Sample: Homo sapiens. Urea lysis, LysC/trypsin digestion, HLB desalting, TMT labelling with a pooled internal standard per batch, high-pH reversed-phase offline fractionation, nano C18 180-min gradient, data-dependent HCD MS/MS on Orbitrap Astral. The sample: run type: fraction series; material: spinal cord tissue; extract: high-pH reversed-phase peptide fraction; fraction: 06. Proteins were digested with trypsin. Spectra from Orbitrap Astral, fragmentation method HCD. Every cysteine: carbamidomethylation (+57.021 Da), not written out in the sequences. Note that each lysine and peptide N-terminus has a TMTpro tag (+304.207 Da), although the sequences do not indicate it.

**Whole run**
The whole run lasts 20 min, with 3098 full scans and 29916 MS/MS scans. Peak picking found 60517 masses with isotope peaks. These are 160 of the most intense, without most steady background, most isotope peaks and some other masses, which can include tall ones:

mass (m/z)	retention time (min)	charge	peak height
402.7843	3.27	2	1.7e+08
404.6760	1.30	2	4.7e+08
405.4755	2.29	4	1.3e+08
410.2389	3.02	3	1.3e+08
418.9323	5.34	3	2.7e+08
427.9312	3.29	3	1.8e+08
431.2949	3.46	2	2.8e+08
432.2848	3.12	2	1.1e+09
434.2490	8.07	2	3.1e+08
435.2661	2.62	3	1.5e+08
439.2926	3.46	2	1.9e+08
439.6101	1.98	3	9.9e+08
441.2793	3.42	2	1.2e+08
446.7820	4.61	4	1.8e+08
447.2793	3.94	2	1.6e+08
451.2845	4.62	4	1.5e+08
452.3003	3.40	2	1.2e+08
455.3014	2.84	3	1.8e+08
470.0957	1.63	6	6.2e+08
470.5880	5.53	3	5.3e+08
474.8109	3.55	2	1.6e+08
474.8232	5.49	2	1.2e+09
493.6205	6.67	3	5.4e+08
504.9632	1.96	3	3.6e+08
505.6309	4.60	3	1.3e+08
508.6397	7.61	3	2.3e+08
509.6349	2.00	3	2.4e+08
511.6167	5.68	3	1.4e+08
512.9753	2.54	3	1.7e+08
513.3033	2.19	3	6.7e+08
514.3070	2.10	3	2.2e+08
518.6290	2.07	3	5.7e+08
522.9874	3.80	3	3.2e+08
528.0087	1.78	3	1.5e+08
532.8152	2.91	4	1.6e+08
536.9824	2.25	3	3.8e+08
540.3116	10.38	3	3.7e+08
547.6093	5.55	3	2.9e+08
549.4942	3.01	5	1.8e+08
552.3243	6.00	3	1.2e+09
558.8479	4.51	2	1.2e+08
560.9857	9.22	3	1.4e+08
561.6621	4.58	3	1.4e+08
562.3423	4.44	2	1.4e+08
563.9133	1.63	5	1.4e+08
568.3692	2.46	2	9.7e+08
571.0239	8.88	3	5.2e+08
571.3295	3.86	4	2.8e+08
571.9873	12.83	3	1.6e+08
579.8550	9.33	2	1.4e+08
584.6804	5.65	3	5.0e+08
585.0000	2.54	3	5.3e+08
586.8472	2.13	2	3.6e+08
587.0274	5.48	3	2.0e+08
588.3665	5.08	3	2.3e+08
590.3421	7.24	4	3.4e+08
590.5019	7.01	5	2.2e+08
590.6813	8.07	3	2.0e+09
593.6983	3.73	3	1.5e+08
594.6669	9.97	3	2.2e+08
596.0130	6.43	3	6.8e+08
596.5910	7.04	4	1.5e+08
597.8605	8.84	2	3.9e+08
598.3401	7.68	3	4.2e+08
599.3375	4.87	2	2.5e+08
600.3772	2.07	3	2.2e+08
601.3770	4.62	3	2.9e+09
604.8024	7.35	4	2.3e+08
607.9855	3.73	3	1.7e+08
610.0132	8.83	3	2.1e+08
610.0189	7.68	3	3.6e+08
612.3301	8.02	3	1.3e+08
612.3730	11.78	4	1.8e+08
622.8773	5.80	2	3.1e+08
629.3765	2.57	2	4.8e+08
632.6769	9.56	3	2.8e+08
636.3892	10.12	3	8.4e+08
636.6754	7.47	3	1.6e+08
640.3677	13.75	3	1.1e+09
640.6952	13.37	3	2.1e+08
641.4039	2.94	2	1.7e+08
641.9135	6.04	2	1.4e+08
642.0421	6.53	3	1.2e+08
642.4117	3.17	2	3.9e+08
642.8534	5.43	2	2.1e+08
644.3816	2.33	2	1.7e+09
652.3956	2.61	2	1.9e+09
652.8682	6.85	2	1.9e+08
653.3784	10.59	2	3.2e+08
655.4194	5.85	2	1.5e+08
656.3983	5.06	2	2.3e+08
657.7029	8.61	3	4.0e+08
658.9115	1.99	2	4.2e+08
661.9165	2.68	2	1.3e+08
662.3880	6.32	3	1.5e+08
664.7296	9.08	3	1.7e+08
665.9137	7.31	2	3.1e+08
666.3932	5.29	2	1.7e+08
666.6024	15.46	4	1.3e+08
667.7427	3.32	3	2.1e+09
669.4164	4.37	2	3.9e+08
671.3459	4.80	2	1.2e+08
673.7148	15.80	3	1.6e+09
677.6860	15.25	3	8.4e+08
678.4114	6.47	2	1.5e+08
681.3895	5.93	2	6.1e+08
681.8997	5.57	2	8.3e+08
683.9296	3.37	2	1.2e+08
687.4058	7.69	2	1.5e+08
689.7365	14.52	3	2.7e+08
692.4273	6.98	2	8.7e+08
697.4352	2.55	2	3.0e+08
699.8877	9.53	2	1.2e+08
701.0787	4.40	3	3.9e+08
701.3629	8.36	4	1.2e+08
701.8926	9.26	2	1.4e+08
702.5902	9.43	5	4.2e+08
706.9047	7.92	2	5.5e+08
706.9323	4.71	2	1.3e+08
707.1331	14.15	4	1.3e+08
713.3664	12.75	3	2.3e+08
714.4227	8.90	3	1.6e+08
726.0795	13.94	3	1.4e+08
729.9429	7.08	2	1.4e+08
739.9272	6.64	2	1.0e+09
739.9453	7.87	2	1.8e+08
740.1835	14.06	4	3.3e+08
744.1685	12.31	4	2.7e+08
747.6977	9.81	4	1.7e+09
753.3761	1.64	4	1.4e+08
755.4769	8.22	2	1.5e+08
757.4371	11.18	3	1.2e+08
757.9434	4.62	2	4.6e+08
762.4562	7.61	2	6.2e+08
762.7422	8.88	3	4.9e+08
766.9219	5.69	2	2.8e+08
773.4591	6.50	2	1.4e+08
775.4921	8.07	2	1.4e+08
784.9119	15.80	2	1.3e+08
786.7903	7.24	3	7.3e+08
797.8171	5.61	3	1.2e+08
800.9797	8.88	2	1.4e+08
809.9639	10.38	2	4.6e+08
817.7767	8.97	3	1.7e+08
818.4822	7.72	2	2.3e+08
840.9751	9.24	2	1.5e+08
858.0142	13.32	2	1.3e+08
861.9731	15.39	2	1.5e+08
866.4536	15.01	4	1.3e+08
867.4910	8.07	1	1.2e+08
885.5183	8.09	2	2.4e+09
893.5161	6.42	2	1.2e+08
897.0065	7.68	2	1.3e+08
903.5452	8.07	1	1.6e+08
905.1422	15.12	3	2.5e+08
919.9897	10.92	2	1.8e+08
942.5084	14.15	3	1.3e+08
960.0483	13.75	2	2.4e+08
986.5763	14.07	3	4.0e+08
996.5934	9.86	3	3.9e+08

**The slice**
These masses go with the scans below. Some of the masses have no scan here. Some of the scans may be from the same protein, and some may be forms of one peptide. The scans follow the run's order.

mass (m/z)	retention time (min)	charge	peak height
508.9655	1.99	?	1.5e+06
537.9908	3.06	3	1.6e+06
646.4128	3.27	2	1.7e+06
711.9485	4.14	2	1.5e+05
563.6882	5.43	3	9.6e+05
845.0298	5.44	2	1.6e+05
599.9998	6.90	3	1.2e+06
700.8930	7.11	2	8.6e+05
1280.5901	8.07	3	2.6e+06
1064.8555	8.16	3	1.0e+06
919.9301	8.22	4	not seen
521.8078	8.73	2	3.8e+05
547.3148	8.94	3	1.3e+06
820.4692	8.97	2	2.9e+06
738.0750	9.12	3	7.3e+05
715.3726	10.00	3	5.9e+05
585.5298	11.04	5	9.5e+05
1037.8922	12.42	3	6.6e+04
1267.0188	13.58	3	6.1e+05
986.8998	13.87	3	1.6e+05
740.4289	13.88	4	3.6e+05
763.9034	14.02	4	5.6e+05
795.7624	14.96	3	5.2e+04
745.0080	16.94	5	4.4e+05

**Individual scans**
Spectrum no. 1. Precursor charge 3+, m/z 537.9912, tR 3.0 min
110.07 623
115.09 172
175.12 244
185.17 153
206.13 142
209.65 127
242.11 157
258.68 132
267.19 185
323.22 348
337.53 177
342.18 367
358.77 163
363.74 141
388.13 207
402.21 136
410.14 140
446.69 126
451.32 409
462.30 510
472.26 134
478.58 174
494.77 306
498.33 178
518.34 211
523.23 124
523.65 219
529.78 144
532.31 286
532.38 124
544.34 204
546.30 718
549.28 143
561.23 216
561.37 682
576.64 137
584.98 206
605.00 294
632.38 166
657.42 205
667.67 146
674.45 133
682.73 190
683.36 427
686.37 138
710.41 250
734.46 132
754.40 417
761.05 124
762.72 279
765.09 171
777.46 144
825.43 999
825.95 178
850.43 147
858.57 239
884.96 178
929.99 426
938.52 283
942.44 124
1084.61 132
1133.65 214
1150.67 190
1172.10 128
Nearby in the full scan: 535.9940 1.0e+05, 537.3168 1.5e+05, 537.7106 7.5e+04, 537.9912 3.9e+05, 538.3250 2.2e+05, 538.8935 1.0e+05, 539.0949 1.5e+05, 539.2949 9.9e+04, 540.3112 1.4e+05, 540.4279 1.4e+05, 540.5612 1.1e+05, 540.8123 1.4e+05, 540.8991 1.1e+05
Putative peptide: R[+0.9840]VLIAAHGNSLR (confidence 90%)
Protein: Phosphoglycerate mutase 1 (PGAM1, P18669) (or a close relative)
Matched peaks:
m/z 110.07: H immonium
m/z 175.12: y1+
m/z 342.18: y6++
m/z 462.30: b1+
m/z 472.26: y4-NH3+
m/z 532.31: parent-NH3+++
m/z 544.34: b2-NH3+
m/z 546.30: y5+
m/z 561.37: b2+
m/z 657.42: b3-NH3+
m/z 674.45: b3+
m/z 683.36: y6+
m/z 754.40: y7+
m/z 825.43: y8+
m/z 858.57: b5+
m/z 938.52: y9+
m/z 1133.65: y11-NH3+
m/z 1150.67: y11+

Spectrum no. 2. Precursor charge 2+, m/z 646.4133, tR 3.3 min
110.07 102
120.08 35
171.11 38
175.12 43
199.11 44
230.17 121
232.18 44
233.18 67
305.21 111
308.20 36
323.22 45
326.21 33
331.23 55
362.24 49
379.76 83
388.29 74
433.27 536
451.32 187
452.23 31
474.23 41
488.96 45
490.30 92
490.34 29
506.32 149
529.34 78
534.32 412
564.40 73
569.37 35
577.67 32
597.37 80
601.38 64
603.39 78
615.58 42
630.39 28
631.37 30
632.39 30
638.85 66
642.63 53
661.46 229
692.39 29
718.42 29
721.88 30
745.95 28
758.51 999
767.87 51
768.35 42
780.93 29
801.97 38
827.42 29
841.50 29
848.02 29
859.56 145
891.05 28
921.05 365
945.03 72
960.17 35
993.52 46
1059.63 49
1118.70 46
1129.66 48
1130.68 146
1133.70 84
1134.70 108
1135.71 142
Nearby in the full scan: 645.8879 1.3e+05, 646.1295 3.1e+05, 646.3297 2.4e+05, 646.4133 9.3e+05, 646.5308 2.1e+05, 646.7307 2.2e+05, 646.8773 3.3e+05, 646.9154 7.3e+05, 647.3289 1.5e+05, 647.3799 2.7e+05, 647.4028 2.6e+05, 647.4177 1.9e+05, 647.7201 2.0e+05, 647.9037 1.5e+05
Putative peptide: AASPPLK (confidence 80%)
Protein: E3 ubiquitin-protein ligase DTX3L (DTX3L, Q8TDB6), if the peptide is right
Matched peaks:
m/z 305.21: cleaved tag
m/z 308.20: int PPL
m/z 379.76: y4++
m/z 451.32: y1+
m/z 506.32: a3+
m/z 534.32: b3+
m/z 564.40: y2+
m/z 631.37: b4+
m/z 661.46: y3+
m/z 758.51: y4+
m/z 841.50: b6+

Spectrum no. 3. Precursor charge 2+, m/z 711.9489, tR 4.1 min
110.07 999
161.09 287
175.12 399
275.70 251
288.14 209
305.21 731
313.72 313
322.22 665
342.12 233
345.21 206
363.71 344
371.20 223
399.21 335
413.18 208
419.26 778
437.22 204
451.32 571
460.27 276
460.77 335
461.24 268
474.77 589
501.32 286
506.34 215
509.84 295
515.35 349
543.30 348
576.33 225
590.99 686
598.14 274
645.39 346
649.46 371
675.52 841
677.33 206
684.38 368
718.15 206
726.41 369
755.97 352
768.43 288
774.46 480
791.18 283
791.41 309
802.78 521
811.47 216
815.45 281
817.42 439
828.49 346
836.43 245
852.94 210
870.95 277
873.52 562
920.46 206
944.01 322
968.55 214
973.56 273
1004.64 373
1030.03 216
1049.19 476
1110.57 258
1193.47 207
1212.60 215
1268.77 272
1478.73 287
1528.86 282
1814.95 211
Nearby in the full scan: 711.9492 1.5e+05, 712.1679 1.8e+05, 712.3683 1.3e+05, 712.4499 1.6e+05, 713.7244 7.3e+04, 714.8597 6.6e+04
Putative peptide: NINQVVK (confidence 85%)
Protein: Trafficking kinesin-binding protein 1 (TRAK1, Q9UPV9)
Matched peaks:
m/z 305.21: cleaved tag
m/z 419.26: b1+
m/z 451.32: y1+
m/z 649.46: y3+
m/z 774.46: b4+
m/z 873.52: b5+
m/z 1004.64: y6+

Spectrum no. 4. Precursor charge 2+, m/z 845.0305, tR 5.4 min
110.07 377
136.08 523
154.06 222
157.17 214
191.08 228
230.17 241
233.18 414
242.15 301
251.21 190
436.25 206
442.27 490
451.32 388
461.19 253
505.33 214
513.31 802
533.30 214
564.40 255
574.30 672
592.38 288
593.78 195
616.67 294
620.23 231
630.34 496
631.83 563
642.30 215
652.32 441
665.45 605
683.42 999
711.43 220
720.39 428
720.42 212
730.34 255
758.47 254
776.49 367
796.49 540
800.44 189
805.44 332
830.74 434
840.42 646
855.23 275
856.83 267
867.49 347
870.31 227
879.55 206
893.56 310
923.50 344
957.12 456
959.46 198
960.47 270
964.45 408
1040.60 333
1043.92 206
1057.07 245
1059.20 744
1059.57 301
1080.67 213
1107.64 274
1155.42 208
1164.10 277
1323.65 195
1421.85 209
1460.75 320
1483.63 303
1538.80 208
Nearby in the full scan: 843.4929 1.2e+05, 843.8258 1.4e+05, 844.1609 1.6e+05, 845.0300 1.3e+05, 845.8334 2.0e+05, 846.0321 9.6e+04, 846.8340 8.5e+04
Putative peptide: HAAVLVETIK (confidence 99%)
Protein: Isoform 3 of CLIP-associating protein 2 (CLASP2, O75122-3) (or a close relative)
Matched peaks:
m/z 110.07: H immonium
m/z 242.15: int AAV
m/z 442.27: b1+
m/z 451.32: y1+
m/z 513.31: b2+
m/z 564.40: y2+
m/z 665.45: y3+
m/z 683.42: b4+
m/z 776.49: y4-H2O+
m/z 796.49: b5+
m/z 893.56: y5+
m/z 1107.64: b8-H2O+

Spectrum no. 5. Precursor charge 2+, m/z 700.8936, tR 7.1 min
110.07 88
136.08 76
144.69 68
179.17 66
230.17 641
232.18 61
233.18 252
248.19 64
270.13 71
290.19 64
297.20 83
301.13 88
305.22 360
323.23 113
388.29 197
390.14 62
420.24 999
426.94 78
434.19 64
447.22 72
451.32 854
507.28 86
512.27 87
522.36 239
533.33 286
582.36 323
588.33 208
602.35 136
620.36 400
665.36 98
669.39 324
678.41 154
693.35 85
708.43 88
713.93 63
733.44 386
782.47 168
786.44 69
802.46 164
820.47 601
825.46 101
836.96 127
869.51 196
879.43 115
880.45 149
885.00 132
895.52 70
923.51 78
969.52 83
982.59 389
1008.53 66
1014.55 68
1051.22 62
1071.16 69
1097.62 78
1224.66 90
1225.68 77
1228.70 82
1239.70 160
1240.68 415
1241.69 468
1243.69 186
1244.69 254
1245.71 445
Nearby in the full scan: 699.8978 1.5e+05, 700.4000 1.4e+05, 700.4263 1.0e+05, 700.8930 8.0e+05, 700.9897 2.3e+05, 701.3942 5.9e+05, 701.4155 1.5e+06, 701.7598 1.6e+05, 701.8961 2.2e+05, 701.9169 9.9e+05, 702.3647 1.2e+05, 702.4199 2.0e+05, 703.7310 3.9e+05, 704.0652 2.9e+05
Putative peptide: no reliable match

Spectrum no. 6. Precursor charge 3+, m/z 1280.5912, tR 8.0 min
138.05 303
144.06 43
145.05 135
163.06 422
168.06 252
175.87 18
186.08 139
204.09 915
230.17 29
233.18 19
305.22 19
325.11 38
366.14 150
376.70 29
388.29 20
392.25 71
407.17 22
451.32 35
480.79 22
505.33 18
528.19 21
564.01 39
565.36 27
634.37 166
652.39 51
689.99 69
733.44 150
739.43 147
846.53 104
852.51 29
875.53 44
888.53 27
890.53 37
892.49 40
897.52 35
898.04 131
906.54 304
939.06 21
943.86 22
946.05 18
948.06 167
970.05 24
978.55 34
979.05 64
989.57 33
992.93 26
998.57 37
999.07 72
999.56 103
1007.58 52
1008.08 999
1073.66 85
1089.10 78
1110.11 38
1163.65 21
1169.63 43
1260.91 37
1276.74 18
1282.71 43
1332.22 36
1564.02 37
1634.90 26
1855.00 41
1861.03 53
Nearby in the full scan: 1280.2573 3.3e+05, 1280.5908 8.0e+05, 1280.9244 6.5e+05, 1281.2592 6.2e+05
Putative peptide: SLEVLN[+2026.6870]LSSNK via the M+1 peak (confidence 90%)
Protein: Oligodendrocyte-myelin glycoprotein (OMG, P23515)
Matched peaks:
m/z 138.05: oxonium HexNAc fragment
m/z 144.06: oxonium HexNAc fragment
m/z 168.06: oxonium HexNAc-2H2O
m/z 186.08: oxonium HexNAc-H2O
m/z 204.09: oxonium HexNAc
m/z 305.22: cleaved tag
m/z 366.14: oxonium HexHexNAc
m/z 392.25: b1+
m/z 451.32: y1+
m/z 505.33: b2+
m/z 528.19: oxonium Hex2HexNAc
m/z 565.36: y2+
m/z 634.37: b3+
m/z 652.39: y3+
m/z 733.44: b4+
m/z 739.43: y4+
m/z 846.53: b5+
m/z 852.51: y5+
m/z 906.54: Y0++
m/z 1008.08: Y1++
m/z 1073.66: b7+

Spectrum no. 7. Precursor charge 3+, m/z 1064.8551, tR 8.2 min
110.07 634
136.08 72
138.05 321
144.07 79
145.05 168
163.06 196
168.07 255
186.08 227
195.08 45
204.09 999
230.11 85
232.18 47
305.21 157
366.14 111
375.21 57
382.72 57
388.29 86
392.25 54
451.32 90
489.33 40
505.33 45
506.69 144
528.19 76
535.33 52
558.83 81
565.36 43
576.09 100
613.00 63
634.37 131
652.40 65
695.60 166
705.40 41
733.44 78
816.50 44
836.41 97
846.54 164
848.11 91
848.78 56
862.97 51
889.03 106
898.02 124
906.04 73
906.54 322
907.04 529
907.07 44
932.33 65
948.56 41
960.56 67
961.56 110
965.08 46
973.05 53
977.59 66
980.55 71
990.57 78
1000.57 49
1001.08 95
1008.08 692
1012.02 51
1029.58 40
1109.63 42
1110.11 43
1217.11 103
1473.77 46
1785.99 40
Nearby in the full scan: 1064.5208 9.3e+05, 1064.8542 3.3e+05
Putative peptide: SLEVLN[+1378.4757]LSSNK via the M+2 peak (confidence 90%)
Protein: Oligodendrocyte-myelin glycoprotein (OMG, P23515)
Matched peaks:
m/z 138.05: oxonium HexNAc fragment
m/z 144.07: oxonium HexNAc fragment
m/z 168.07: oxonium HexNAc-2H2O
m/z 186.08: oxonium HexNAc-H2O
m/z 204.09: oxonium HexNAc
m/z 305.21: cleaved tag
m/z 366.14: oxonium HexHexNAc
m/z 392.25: b1+
m/z 451.32: y1+
m/z 505.33: b2+
m/z 528.19: oxonium Hex2HexNAc
m/z 565.36: y2+
m/z 634.37: b3+
m/z 652.40: y3+
m/z 733.44: b4+
m/z 846.54: b5+
m/z 848.11: Y4+++
m/z 906.54: Y0++
m/z 907.04: Y0++ isotope
m/z 948.56: y6-H2O+
m/z 960.56: b6+
m/z 961.56: b6+ isotope
m/z 1008.08: Y1++
m/z 1109.63: Y2++

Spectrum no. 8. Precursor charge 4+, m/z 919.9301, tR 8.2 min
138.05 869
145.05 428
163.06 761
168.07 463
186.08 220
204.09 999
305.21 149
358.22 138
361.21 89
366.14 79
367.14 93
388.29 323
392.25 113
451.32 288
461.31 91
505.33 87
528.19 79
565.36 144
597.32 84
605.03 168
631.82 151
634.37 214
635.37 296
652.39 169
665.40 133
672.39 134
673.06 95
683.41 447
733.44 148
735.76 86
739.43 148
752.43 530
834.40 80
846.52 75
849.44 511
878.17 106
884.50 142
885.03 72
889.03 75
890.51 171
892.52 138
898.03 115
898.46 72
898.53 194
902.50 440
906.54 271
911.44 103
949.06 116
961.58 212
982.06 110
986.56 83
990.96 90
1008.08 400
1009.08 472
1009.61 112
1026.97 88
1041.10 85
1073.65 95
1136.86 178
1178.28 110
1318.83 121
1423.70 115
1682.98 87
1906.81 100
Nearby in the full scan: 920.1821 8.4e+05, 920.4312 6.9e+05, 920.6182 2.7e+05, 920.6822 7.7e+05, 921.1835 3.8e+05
Putative peptide: SLEVLN[+1864.6342]LSSNK (confidence 90%)
Protein: Oligodendrocyte-myelin glycoprotein (OMG, P23515)
Matched peaks:
m/z 138.05: oxonium HexNAc fragment
m/z 168.07: oxonium HexNAc-2H2O
m/z 186.08: oxonium HexNAc-H2O
m/z 204.09: oxonium HexNAc
m/z 305.21: cleaved tag
m/z 361.21: y4-H2O++
m/z 366.14: oxonium HexHexNAc
m/z 392.25: b1+
m/z 451.32: y1+
m/z 505.33: b2+
m/z 528.19: oxonium Hex2HexNAc
m/z 565.36: y2+
m/z 634.37: b3+
m/z 635.37: y3-NH3+
m/z 652.39: y3+
m/z 672.39: Y1+++
m/z 733.44: b4+
m/z 739.43: y4+
m/z 846.52: b5+
m/z 906.54: Y0++
m/z 1008.08: Y1++
m/z 1073.65: b7+

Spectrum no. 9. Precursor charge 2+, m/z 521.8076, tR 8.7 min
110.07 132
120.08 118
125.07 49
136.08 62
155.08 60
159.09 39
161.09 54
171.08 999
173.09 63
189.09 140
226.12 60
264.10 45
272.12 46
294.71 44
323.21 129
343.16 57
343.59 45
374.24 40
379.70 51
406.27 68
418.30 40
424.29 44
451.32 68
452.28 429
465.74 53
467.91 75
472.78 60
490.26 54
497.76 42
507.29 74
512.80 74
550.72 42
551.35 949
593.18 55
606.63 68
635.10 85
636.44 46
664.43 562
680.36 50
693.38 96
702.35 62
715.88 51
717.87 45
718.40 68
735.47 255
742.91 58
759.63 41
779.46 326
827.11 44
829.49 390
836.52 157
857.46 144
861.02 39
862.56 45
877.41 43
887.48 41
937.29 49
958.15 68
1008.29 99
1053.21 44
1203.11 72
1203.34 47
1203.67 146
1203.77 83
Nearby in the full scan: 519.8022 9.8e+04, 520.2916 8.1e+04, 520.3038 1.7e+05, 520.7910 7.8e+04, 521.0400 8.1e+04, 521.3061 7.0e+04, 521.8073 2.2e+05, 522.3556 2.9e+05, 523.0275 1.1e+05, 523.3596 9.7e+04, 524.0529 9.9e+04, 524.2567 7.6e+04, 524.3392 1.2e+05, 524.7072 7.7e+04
Putative peptide: FVIATST (confidence 90%)
Protein: Large ribosomal subunit protein eL6 (RPL6, Q02878)
Matched peaks:
m/z 120.08: F immonium
m/z 189.09: y2-H2O+
m/z 452.28: b1+
m/z 512.80: parent-H2O++
m/z 551.35: b2+
m/z 636.44: a3+
m/z 664.43: b3+
m/z 735.47: b4+
m/z 836.52: b5+

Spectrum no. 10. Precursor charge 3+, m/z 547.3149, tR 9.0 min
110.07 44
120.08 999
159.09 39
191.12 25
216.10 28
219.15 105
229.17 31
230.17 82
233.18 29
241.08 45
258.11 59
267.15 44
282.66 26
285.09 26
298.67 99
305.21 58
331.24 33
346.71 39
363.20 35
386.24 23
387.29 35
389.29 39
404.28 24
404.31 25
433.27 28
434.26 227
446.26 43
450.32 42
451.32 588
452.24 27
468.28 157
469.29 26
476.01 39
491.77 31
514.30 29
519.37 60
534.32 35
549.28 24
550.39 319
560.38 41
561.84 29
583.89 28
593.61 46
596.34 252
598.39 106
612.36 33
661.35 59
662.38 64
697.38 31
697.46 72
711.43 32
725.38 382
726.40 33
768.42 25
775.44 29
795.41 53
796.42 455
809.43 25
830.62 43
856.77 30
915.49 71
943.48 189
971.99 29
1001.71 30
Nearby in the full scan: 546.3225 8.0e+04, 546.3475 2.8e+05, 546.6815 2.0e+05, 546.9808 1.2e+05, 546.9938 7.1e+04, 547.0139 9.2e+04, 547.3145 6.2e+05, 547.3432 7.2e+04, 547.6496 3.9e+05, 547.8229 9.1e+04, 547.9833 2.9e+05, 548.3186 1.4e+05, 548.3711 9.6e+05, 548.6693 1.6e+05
Putative peptide: YQEAFFVK (confidence 99%)
Protein: Dedicator of cytokinesis protein 4 (DOCK4, Q8N1I0)
Matched peaks:
m/z 120.08: F immonium
m/z 258.11: int QE
m/z 305.21: cleaved tag
m/z 451.32: y1+
m/z 468.28: b1+
m/z 514.30: y6-NH3++
m/z 550.39: y2+
m/z 596.34: b2+
m/z 697.38: a3+
m/z 697.46: y3+
m/z 725.38: b3+
m/z 768.42: a4+
m/z 796.42: b4+
m/z 915.49: a5+
m/z 943.48: b5+

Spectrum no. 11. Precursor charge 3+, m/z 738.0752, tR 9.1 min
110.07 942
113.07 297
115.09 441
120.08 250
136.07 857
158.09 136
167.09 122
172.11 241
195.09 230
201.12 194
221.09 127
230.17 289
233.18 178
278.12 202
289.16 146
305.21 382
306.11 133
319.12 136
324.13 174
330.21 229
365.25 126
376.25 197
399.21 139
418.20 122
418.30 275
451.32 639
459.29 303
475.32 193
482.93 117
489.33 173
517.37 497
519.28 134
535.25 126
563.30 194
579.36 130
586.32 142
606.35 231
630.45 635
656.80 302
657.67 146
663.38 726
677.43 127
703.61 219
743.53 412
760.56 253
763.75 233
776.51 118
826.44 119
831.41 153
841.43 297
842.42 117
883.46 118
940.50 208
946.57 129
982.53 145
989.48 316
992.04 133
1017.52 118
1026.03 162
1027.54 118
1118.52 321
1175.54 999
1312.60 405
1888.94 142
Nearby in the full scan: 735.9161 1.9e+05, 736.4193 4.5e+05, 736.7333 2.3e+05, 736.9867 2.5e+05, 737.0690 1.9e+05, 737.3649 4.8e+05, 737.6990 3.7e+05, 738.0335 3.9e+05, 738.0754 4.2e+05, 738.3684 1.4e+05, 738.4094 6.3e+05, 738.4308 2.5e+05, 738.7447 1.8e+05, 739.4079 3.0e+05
Putative peptide: LVLIRHGESAWNLENR via the M+1 peak (confidence 90%)
Protein: Phosphoglycerate mutase 1 (PGAM1, P18669)
Matched peaks:
m/z 110.07: H immonium
m/z 158.09: y1-NH3+
m/z 289.16: y2+
m/z 305.21: cleaved tag
m/z 418.20: y3+
m/z 418.30: b1+
m/z 517.37: b2+
m/z 630.45: b3+
m/z 656.80: y11++
m/z 743.53: b4+
m/z 831.41: y6+
m/z 989.48: y8+
m/z 1118.52: y9+
m/z 1175.54: y10+
m/z 1312.60: y11+

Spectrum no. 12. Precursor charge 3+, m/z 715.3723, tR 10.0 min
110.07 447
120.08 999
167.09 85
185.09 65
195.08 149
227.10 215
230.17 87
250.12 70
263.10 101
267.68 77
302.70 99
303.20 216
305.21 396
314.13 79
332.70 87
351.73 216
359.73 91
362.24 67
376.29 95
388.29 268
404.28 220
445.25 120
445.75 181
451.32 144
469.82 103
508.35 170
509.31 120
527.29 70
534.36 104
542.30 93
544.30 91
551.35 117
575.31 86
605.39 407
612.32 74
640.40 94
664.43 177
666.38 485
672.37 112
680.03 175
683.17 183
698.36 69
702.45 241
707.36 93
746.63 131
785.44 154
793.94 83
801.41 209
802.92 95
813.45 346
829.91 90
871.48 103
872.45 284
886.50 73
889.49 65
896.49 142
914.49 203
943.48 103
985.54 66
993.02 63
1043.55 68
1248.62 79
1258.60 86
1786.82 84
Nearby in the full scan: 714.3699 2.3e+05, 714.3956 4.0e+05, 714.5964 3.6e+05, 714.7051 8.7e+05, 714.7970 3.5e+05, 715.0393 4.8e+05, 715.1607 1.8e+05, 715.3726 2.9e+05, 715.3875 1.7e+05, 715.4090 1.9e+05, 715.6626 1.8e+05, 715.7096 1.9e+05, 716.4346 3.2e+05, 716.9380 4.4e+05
Putative peptide: no confident match

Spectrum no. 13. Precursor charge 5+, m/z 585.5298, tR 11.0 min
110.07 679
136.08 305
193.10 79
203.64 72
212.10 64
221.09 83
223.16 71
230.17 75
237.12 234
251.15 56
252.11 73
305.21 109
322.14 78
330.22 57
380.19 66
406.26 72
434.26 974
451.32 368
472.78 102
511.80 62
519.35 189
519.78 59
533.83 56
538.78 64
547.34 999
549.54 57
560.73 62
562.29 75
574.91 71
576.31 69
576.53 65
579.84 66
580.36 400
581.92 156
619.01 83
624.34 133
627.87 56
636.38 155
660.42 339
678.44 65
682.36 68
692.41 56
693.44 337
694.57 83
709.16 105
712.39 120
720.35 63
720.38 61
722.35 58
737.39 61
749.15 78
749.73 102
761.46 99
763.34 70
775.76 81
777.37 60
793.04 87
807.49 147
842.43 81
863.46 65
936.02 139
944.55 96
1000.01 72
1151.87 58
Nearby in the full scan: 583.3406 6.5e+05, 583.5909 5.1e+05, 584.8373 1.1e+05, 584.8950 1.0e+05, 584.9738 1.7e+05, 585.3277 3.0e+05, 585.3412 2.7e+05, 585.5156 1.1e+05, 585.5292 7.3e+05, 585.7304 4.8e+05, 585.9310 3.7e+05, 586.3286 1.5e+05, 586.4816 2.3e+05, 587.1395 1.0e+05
Putative peptide: EILQTYGYEHILTLHNLEK via the M+1 peak (confidence 99%)
Protein: Vacuolar protein sorting-associated protein 33A (VPS33A, Q96AX1)
Matched peaks:
m/z 110.07: H immonium
m/z 136.08: Y immonium
m/z 193.10: int YG-CO
m/z 221.09: int YG
m/z 223.16: int HI-CO
m/z 251.15: int HI
m/z 252.11: int HN
m/z 305.21: cleaved tag
m/z 322.14: int TYG
m/z 380.19: int EHI
m/z 406.26: a1+
m/z 434.26: b1+
m/z 451.32: y1+
m/z 472.78: y5++
m/z 519.35: a2+
m/z 547.34: b2+
m/z 579.84: y7++
m/z 580.36: y2+
m/z 581.92: parent-NH3^5
m/z 624.34: y13+++
m/z 627.87: y8-NH3++
m/z 636.38: y8++
m/z 660.42: b3+
m/z 693.44: y3+
m/z 712.39: y15+++
m/z 761.46: y10++
m/z 807.49: y4+
m/z 936.02: y13++
m/z 944.55: y5+

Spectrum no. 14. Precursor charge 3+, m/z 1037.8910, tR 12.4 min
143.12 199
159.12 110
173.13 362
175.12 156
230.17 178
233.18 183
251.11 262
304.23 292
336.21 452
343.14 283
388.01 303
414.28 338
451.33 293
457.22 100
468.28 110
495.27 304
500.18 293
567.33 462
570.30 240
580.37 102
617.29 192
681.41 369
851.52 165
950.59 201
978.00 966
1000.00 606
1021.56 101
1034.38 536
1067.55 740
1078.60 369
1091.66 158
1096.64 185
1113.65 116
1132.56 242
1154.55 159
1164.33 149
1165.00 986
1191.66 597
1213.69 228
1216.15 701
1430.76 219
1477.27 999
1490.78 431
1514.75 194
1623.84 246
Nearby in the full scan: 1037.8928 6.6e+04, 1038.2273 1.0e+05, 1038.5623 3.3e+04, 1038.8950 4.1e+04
Putative peptide: YFDNSFRPVPLEQTYVGITEK (confidence 90%)
Protein: U5 small nuclear ribonucleoprotein 200 kDa helicase (SNRNP200, O75643)
Matched peaks:
m/z 451.33: y1+
m/z 468.28: b1+
m/z 580.37: y2+
m/z 681.41: y3+
m/z 851.52: y5+
m/z 950.59: y6+
m/z 1000.00: b14++
m/z 1096.64: y7-NH3+
m/z 1113.65: y7+
m/z 1191.66: y18++
m/z 1216.15: b18++
m/z 1430.76: b9+
m/z 1623.84: b11-NH3+

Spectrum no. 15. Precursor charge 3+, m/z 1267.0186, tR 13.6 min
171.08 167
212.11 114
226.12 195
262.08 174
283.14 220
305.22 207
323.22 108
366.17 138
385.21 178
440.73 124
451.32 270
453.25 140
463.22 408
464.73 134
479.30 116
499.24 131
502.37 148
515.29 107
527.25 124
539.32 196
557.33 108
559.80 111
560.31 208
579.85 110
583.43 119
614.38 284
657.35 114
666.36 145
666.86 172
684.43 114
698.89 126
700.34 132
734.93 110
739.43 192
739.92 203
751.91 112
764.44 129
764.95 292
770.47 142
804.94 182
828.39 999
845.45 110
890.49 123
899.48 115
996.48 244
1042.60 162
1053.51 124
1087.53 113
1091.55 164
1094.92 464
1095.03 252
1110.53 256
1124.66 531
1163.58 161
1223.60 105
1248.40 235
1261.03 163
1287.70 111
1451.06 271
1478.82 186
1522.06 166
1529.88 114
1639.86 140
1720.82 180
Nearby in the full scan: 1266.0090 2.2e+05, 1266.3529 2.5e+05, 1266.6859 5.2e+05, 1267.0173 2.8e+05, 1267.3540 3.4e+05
Putative peptide: LAQEGSEVNVIGIGTSVVTCPQQPSLGGVYK via the M+3 peak (confidence 40%) or LAQEGSEVN[+0.9840]VIGIGTSVVTCPQQPSLGGVYK via the M+2 peak (confidence 10%) or LAQEGSEVNVIGIGTSVVTCPQQ[+0.9840]PSLGGVYK via the M+2 peak (confidence 5%) or LAQEGSEVNVIGIGTSVVTCPQ[+0.9840]QPSLGGVYK via the M+2 peak (confidence 5%)
Protein: Nicotinate phosphoribosyltransferase (NAPRT, Q6XQN6), if the peptide is right
Matched peaks, taking the likeliest candidate:
m/z 305.22: cleaved tag
m/z 451.32: y1+
m/z 614.38: y2+
m/z 739.43: y11++
m/z 770.47: y4+
m/z 890.49: b6+
m/z 1124.66: y8+

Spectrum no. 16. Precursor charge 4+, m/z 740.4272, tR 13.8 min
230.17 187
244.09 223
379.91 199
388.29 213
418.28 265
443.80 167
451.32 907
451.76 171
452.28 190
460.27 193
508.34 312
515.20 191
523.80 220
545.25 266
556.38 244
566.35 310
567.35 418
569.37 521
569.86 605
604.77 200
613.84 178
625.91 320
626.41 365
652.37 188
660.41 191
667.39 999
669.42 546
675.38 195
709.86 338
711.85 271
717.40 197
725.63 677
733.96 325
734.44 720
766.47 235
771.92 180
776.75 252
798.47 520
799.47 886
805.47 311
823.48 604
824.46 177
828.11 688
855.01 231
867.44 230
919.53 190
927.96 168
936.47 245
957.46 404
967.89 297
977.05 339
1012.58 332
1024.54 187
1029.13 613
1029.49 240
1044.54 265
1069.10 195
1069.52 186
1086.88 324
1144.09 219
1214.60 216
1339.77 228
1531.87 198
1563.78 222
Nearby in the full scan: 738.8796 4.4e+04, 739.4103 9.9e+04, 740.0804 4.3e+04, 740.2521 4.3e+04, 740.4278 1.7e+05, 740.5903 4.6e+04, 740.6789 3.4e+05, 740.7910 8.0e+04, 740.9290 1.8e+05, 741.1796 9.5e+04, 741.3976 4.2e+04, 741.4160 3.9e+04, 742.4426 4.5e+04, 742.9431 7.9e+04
Putative peptide: FKPGVISEELQDALGVTDK (confidence 99%)
Protein: Zinc finger CCHC domain-containing protein 8 (ZCCHC8, Q6NZY4)
Matched peaks:
m/z 451.32: y1+
m/z 452.28: b1+
m/z 460.27: y6-NH3++
m/z 566.35: y2+
m/z 569.37: b5++
m/z 569.86: b5++ isotope
m/z 625.91: b6++
m/z 626.41: b6++ isotope
m/z 660.41: b7-H2O++
m/z 667.39: y3+
m/z 669.42: b7++
m/z 733.96: b8++
m/z 766.47: y4+
m/z 798.47: b9++
m/z 805.47: y5-H2O+
m/z 823.48: y5+
m/z 855.01: b10++
m/z 919.53: y6-NH3+

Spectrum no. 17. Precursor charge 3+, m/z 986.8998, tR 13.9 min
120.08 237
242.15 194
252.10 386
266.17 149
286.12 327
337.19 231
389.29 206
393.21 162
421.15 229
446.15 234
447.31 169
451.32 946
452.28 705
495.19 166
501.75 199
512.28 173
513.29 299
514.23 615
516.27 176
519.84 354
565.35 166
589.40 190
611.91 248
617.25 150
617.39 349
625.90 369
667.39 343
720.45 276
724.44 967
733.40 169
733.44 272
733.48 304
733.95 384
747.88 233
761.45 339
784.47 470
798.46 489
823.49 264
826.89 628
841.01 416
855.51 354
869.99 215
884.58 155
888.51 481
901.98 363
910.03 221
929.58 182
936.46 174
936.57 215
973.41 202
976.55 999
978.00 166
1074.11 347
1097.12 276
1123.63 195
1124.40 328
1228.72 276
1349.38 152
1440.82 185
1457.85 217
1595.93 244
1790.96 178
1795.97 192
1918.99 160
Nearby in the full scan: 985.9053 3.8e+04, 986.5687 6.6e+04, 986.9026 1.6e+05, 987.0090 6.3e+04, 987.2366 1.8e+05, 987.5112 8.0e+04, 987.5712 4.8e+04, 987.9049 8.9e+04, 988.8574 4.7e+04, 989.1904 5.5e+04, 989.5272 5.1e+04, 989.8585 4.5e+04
The same neutral mass as scan 16, at another charge and at about the same time. The peaks in common include scan 16's b1+, b6++, b8++, b9++, y1+, y3+ and y5+.
Putative peptide: FKPGVISEELQDALGVTDK (confidence 99%)
Protein: Zinc finger CCHC domain-containing protein 8 (ZCCHC8, Q6NZY4)
Matched peaks:
m/z 120.08: F immonium
m/z 242.15: int ALG
m/z 451.32: y1+
m/z 452.28: b1+
m/z 519.84: b4++
m/z 617.39: b6-NH3++
m/z 625.90: b6++
m/z 667.39: y3+
m/z 733.95: b8++
m/z 798.46: b9++
m/z 823.49: y5+
m/z 884.58: b2+
m/z 910.03: b11-H2O++
m/z 936.57: y6+
m/z 976.55: b12++
m/z 1097.12: b15++
m/z 1595.93: b9+

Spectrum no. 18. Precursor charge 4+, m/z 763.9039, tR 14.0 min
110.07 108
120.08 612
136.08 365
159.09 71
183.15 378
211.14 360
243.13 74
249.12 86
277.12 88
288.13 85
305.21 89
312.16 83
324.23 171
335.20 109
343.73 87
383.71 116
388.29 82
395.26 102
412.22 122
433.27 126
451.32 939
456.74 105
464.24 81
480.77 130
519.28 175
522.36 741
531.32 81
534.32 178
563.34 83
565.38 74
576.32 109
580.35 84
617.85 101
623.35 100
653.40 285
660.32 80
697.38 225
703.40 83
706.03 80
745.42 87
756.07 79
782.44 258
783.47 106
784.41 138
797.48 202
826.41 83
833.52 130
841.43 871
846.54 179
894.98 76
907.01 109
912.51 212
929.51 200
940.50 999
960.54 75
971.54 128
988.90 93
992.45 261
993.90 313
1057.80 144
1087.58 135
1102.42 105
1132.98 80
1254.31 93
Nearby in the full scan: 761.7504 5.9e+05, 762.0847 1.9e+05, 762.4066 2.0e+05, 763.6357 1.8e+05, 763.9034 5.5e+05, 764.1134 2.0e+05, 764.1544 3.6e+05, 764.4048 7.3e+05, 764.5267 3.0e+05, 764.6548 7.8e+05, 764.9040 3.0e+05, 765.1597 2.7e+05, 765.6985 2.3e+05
Putative peptide: QTYSGVPIIAANMDTVGTFEMAK (confidence 99%)
Protein: GMP reductase 2 (GMPR2, Q9P2T1)
Matched peaks:
m/z 120.08: F immonium
m/z 136.08: Y immonium
m/z 183.15: int PI-CO
m/z 211.14: int PI
m/z 249.12: int TF
m/z 277.12: int FE
m/z 305.21: cleaved tag
m/z 324.23: int PII
m/z 395.26: int PIIA
m/z 433.27: b1+
m/z 451.32: y1+
m/z 456.74: y5-NH3++
m/z 522.36: y2+
m/z 534.32: b2+
m/z 580.35: int PIIAAN
m/z 653.40: y3+
m/z 697.38: b3+
m/z 782.44: y4+
m/z 784.41: b4+
m/z 841.43: b5+
m/z 912.51: a6+
m/z 929.51: y5+
m/z 940.50: b6+
m/z 1087.58: y7+

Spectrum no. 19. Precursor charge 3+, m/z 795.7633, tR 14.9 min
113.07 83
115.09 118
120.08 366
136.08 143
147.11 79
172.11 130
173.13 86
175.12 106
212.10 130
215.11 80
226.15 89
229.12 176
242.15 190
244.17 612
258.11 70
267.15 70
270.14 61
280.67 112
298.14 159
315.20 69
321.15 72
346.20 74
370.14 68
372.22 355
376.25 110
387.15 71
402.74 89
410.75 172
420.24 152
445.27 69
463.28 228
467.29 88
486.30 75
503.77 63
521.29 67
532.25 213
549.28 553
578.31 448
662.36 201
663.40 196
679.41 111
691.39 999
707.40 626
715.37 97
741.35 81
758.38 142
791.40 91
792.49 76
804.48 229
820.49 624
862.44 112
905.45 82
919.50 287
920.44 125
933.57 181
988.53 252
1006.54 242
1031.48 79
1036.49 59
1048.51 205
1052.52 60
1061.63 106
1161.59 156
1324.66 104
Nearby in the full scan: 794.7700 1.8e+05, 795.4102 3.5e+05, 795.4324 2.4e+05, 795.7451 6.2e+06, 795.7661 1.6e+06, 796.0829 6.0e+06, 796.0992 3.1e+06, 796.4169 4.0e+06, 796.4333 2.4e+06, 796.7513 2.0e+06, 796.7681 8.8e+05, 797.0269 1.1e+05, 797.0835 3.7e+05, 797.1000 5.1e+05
Putative peptide: ASPFLLQYIQEEIPNYR (confidence 99%)
Protein: Phosphoribosyl pyrophosphate synthase-associated protein 1 (PRPSAP1, Q14558)
Matched peaks:
m/z 120.08: F immonium
m/z 136.08: Y immonium
m/z 175.12: y1+
m/z 321.15: y2-NH3+
m/z 376.25: b1+
m/z 387.15: int QEE
m/z 445.27: b2-H2O+
m/z 463.28: b2+
m/z 532.25: y4-NH3+
m/z 549.28: y4+
m/z 662.36: y5+
m/z 679.41: a4+
m/z 707.40: b4+
m/z 791.40: y6+
m/z 792.49: a5+
m/z 820.49: b5+
m/z 920.44: y7+
m/z 933.57: b6+
m/z 1031.48: y8-NH3+
m/z 1048.51: y8+
m/z 1061.63: b7+
m/z 1161.59: y9+
m/z 1324.66: y10+

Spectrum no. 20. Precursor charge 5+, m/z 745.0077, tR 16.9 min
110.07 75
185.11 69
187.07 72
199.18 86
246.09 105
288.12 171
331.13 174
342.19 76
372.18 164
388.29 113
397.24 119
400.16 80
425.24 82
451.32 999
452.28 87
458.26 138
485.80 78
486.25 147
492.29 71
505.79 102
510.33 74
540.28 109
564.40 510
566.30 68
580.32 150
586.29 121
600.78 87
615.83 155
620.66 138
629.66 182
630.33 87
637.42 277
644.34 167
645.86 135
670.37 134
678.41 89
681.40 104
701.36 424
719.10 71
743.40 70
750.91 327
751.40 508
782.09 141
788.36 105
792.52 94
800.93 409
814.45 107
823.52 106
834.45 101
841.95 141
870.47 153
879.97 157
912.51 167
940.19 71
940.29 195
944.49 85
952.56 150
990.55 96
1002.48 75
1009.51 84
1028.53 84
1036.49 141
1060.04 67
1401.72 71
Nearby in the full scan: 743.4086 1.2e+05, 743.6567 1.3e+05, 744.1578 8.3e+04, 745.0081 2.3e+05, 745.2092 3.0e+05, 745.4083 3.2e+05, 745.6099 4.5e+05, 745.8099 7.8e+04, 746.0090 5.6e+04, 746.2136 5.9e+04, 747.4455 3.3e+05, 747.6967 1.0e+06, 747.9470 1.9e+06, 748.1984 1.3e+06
Putative peptide: FPQHTIMAGNVVTGEMVEELILSGADIIK (confidence 90%)
Protein: GMP reductase 2 (GMPR2, Q9P2T1)
Matched peaks:
m/z 110.07: H immonium
m/z 288.12: int TGE
m/z 331.13: int SGAD
m/z 372.18: int EEL
m/z 451.32: y1+
m/z 452.28: b1+
m/z 458.26: b5++
m/z 505.79: b6-H2O++
m/z 564.40: y2+
m/z 580.32: b7++
m/z 615.83: b8++
m/z 644.34: b9++
m/z 701.36: b10++
m/z 750.91: b11++
m/z 751.40: b11++ isotope
m/z 792.52: y4+
m/z 814.45: b4+
m/z 841.95: b13-H2O++
m/z 870.47: b14-H2O++
m/z 1009.51: b16++
m/z 1401.72: b10+

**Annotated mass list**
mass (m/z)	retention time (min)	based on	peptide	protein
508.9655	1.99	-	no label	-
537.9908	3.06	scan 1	R[+0.9840]VLIAAHGNSLR	PGAM1 (or a close relative)
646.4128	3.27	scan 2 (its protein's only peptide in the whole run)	AASPPLK (uncertain)	DTX3L, if the peptide is right (rests on one peptide)
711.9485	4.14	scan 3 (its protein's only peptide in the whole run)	NINQVVK	TRAK1 (rests on one peptide)
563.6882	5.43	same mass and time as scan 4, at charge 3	HAAVLVETIK	CLASP2 (or a close relative)
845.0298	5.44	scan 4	HAAVLVETIK	CLASP2 (or a close relative)
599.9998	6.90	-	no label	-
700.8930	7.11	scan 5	no label	-
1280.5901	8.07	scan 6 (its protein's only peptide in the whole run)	SLEVLN[+2026.6870]LSSNK via the M+1 peak	OMG (rests on one peptide)
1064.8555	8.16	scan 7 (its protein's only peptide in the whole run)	SLEVLN[+1378.4757]LSSNK via the M+2 peak	OMG (rests on one peptide)
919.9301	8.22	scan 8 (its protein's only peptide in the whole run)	SLEVLN[+1864.6342]LSSNK	OMG (rests on one peptide)
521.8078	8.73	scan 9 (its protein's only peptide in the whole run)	FVIATST	RPL6 (rests on one peptide)
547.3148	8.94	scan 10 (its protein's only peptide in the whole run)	YQEAFFVK	DOCK4 (rests on one peptide)
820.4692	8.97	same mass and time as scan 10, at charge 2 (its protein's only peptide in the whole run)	YQEAFFVK	DOCK4 (rests on one peptide)
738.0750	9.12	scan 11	LVLIRHGESAWNLENR via the M+1 peak	PGAM1
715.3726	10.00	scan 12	no label	-
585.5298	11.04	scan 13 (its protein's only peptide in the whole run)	EILQTYGYEHILTLHNLEK via the M+1 peak	VPS33A (rests on one peptide)
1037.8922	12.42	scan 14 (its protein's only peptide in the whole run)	YFDNSFRPVPLEQTYVGITEK	SNRNP200 (rests on one peptide)
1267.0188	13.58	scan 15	LAQEGSEVNVIGIGTSVVTCPQQPSLGGVYK via the M+3 peak (only a guess)	NAPRT, if the peptide is right
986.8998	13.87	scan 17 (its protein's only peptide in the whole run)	FKPGVISEELQDALGVTDK	ZCCHC8 (rests on one peptide)
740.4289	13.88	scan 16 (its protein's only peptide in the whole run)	FKPGVISEELQDALGVTDK	ZCCHC8 (rests on one peptide)
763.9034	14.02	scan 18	QTYSGVPIIAANMDTVGTFEMAK	GMPR2
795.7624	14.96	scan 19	ASPFLLQYIQEEIPNYR	PRPSAP1
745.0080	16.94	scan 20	FPQHTIMAGNVVTGEMVEELILSGADIIK	GMPR2

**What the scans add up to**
- Scans 1 and 11: 2 peptides of Phosphoglycerate mutase 1 (PGAM1, P18669). These scans cover residues 6-21 and 180-191 of its 254 residues. 1 of the peptides could also come from a close relative.
- Scans 18 and 20: 2 peptides of GMP reductase 2 (GMPR2, Q9P2T1). These scans cover residues 43-65 and 149-177 of its 348 residues.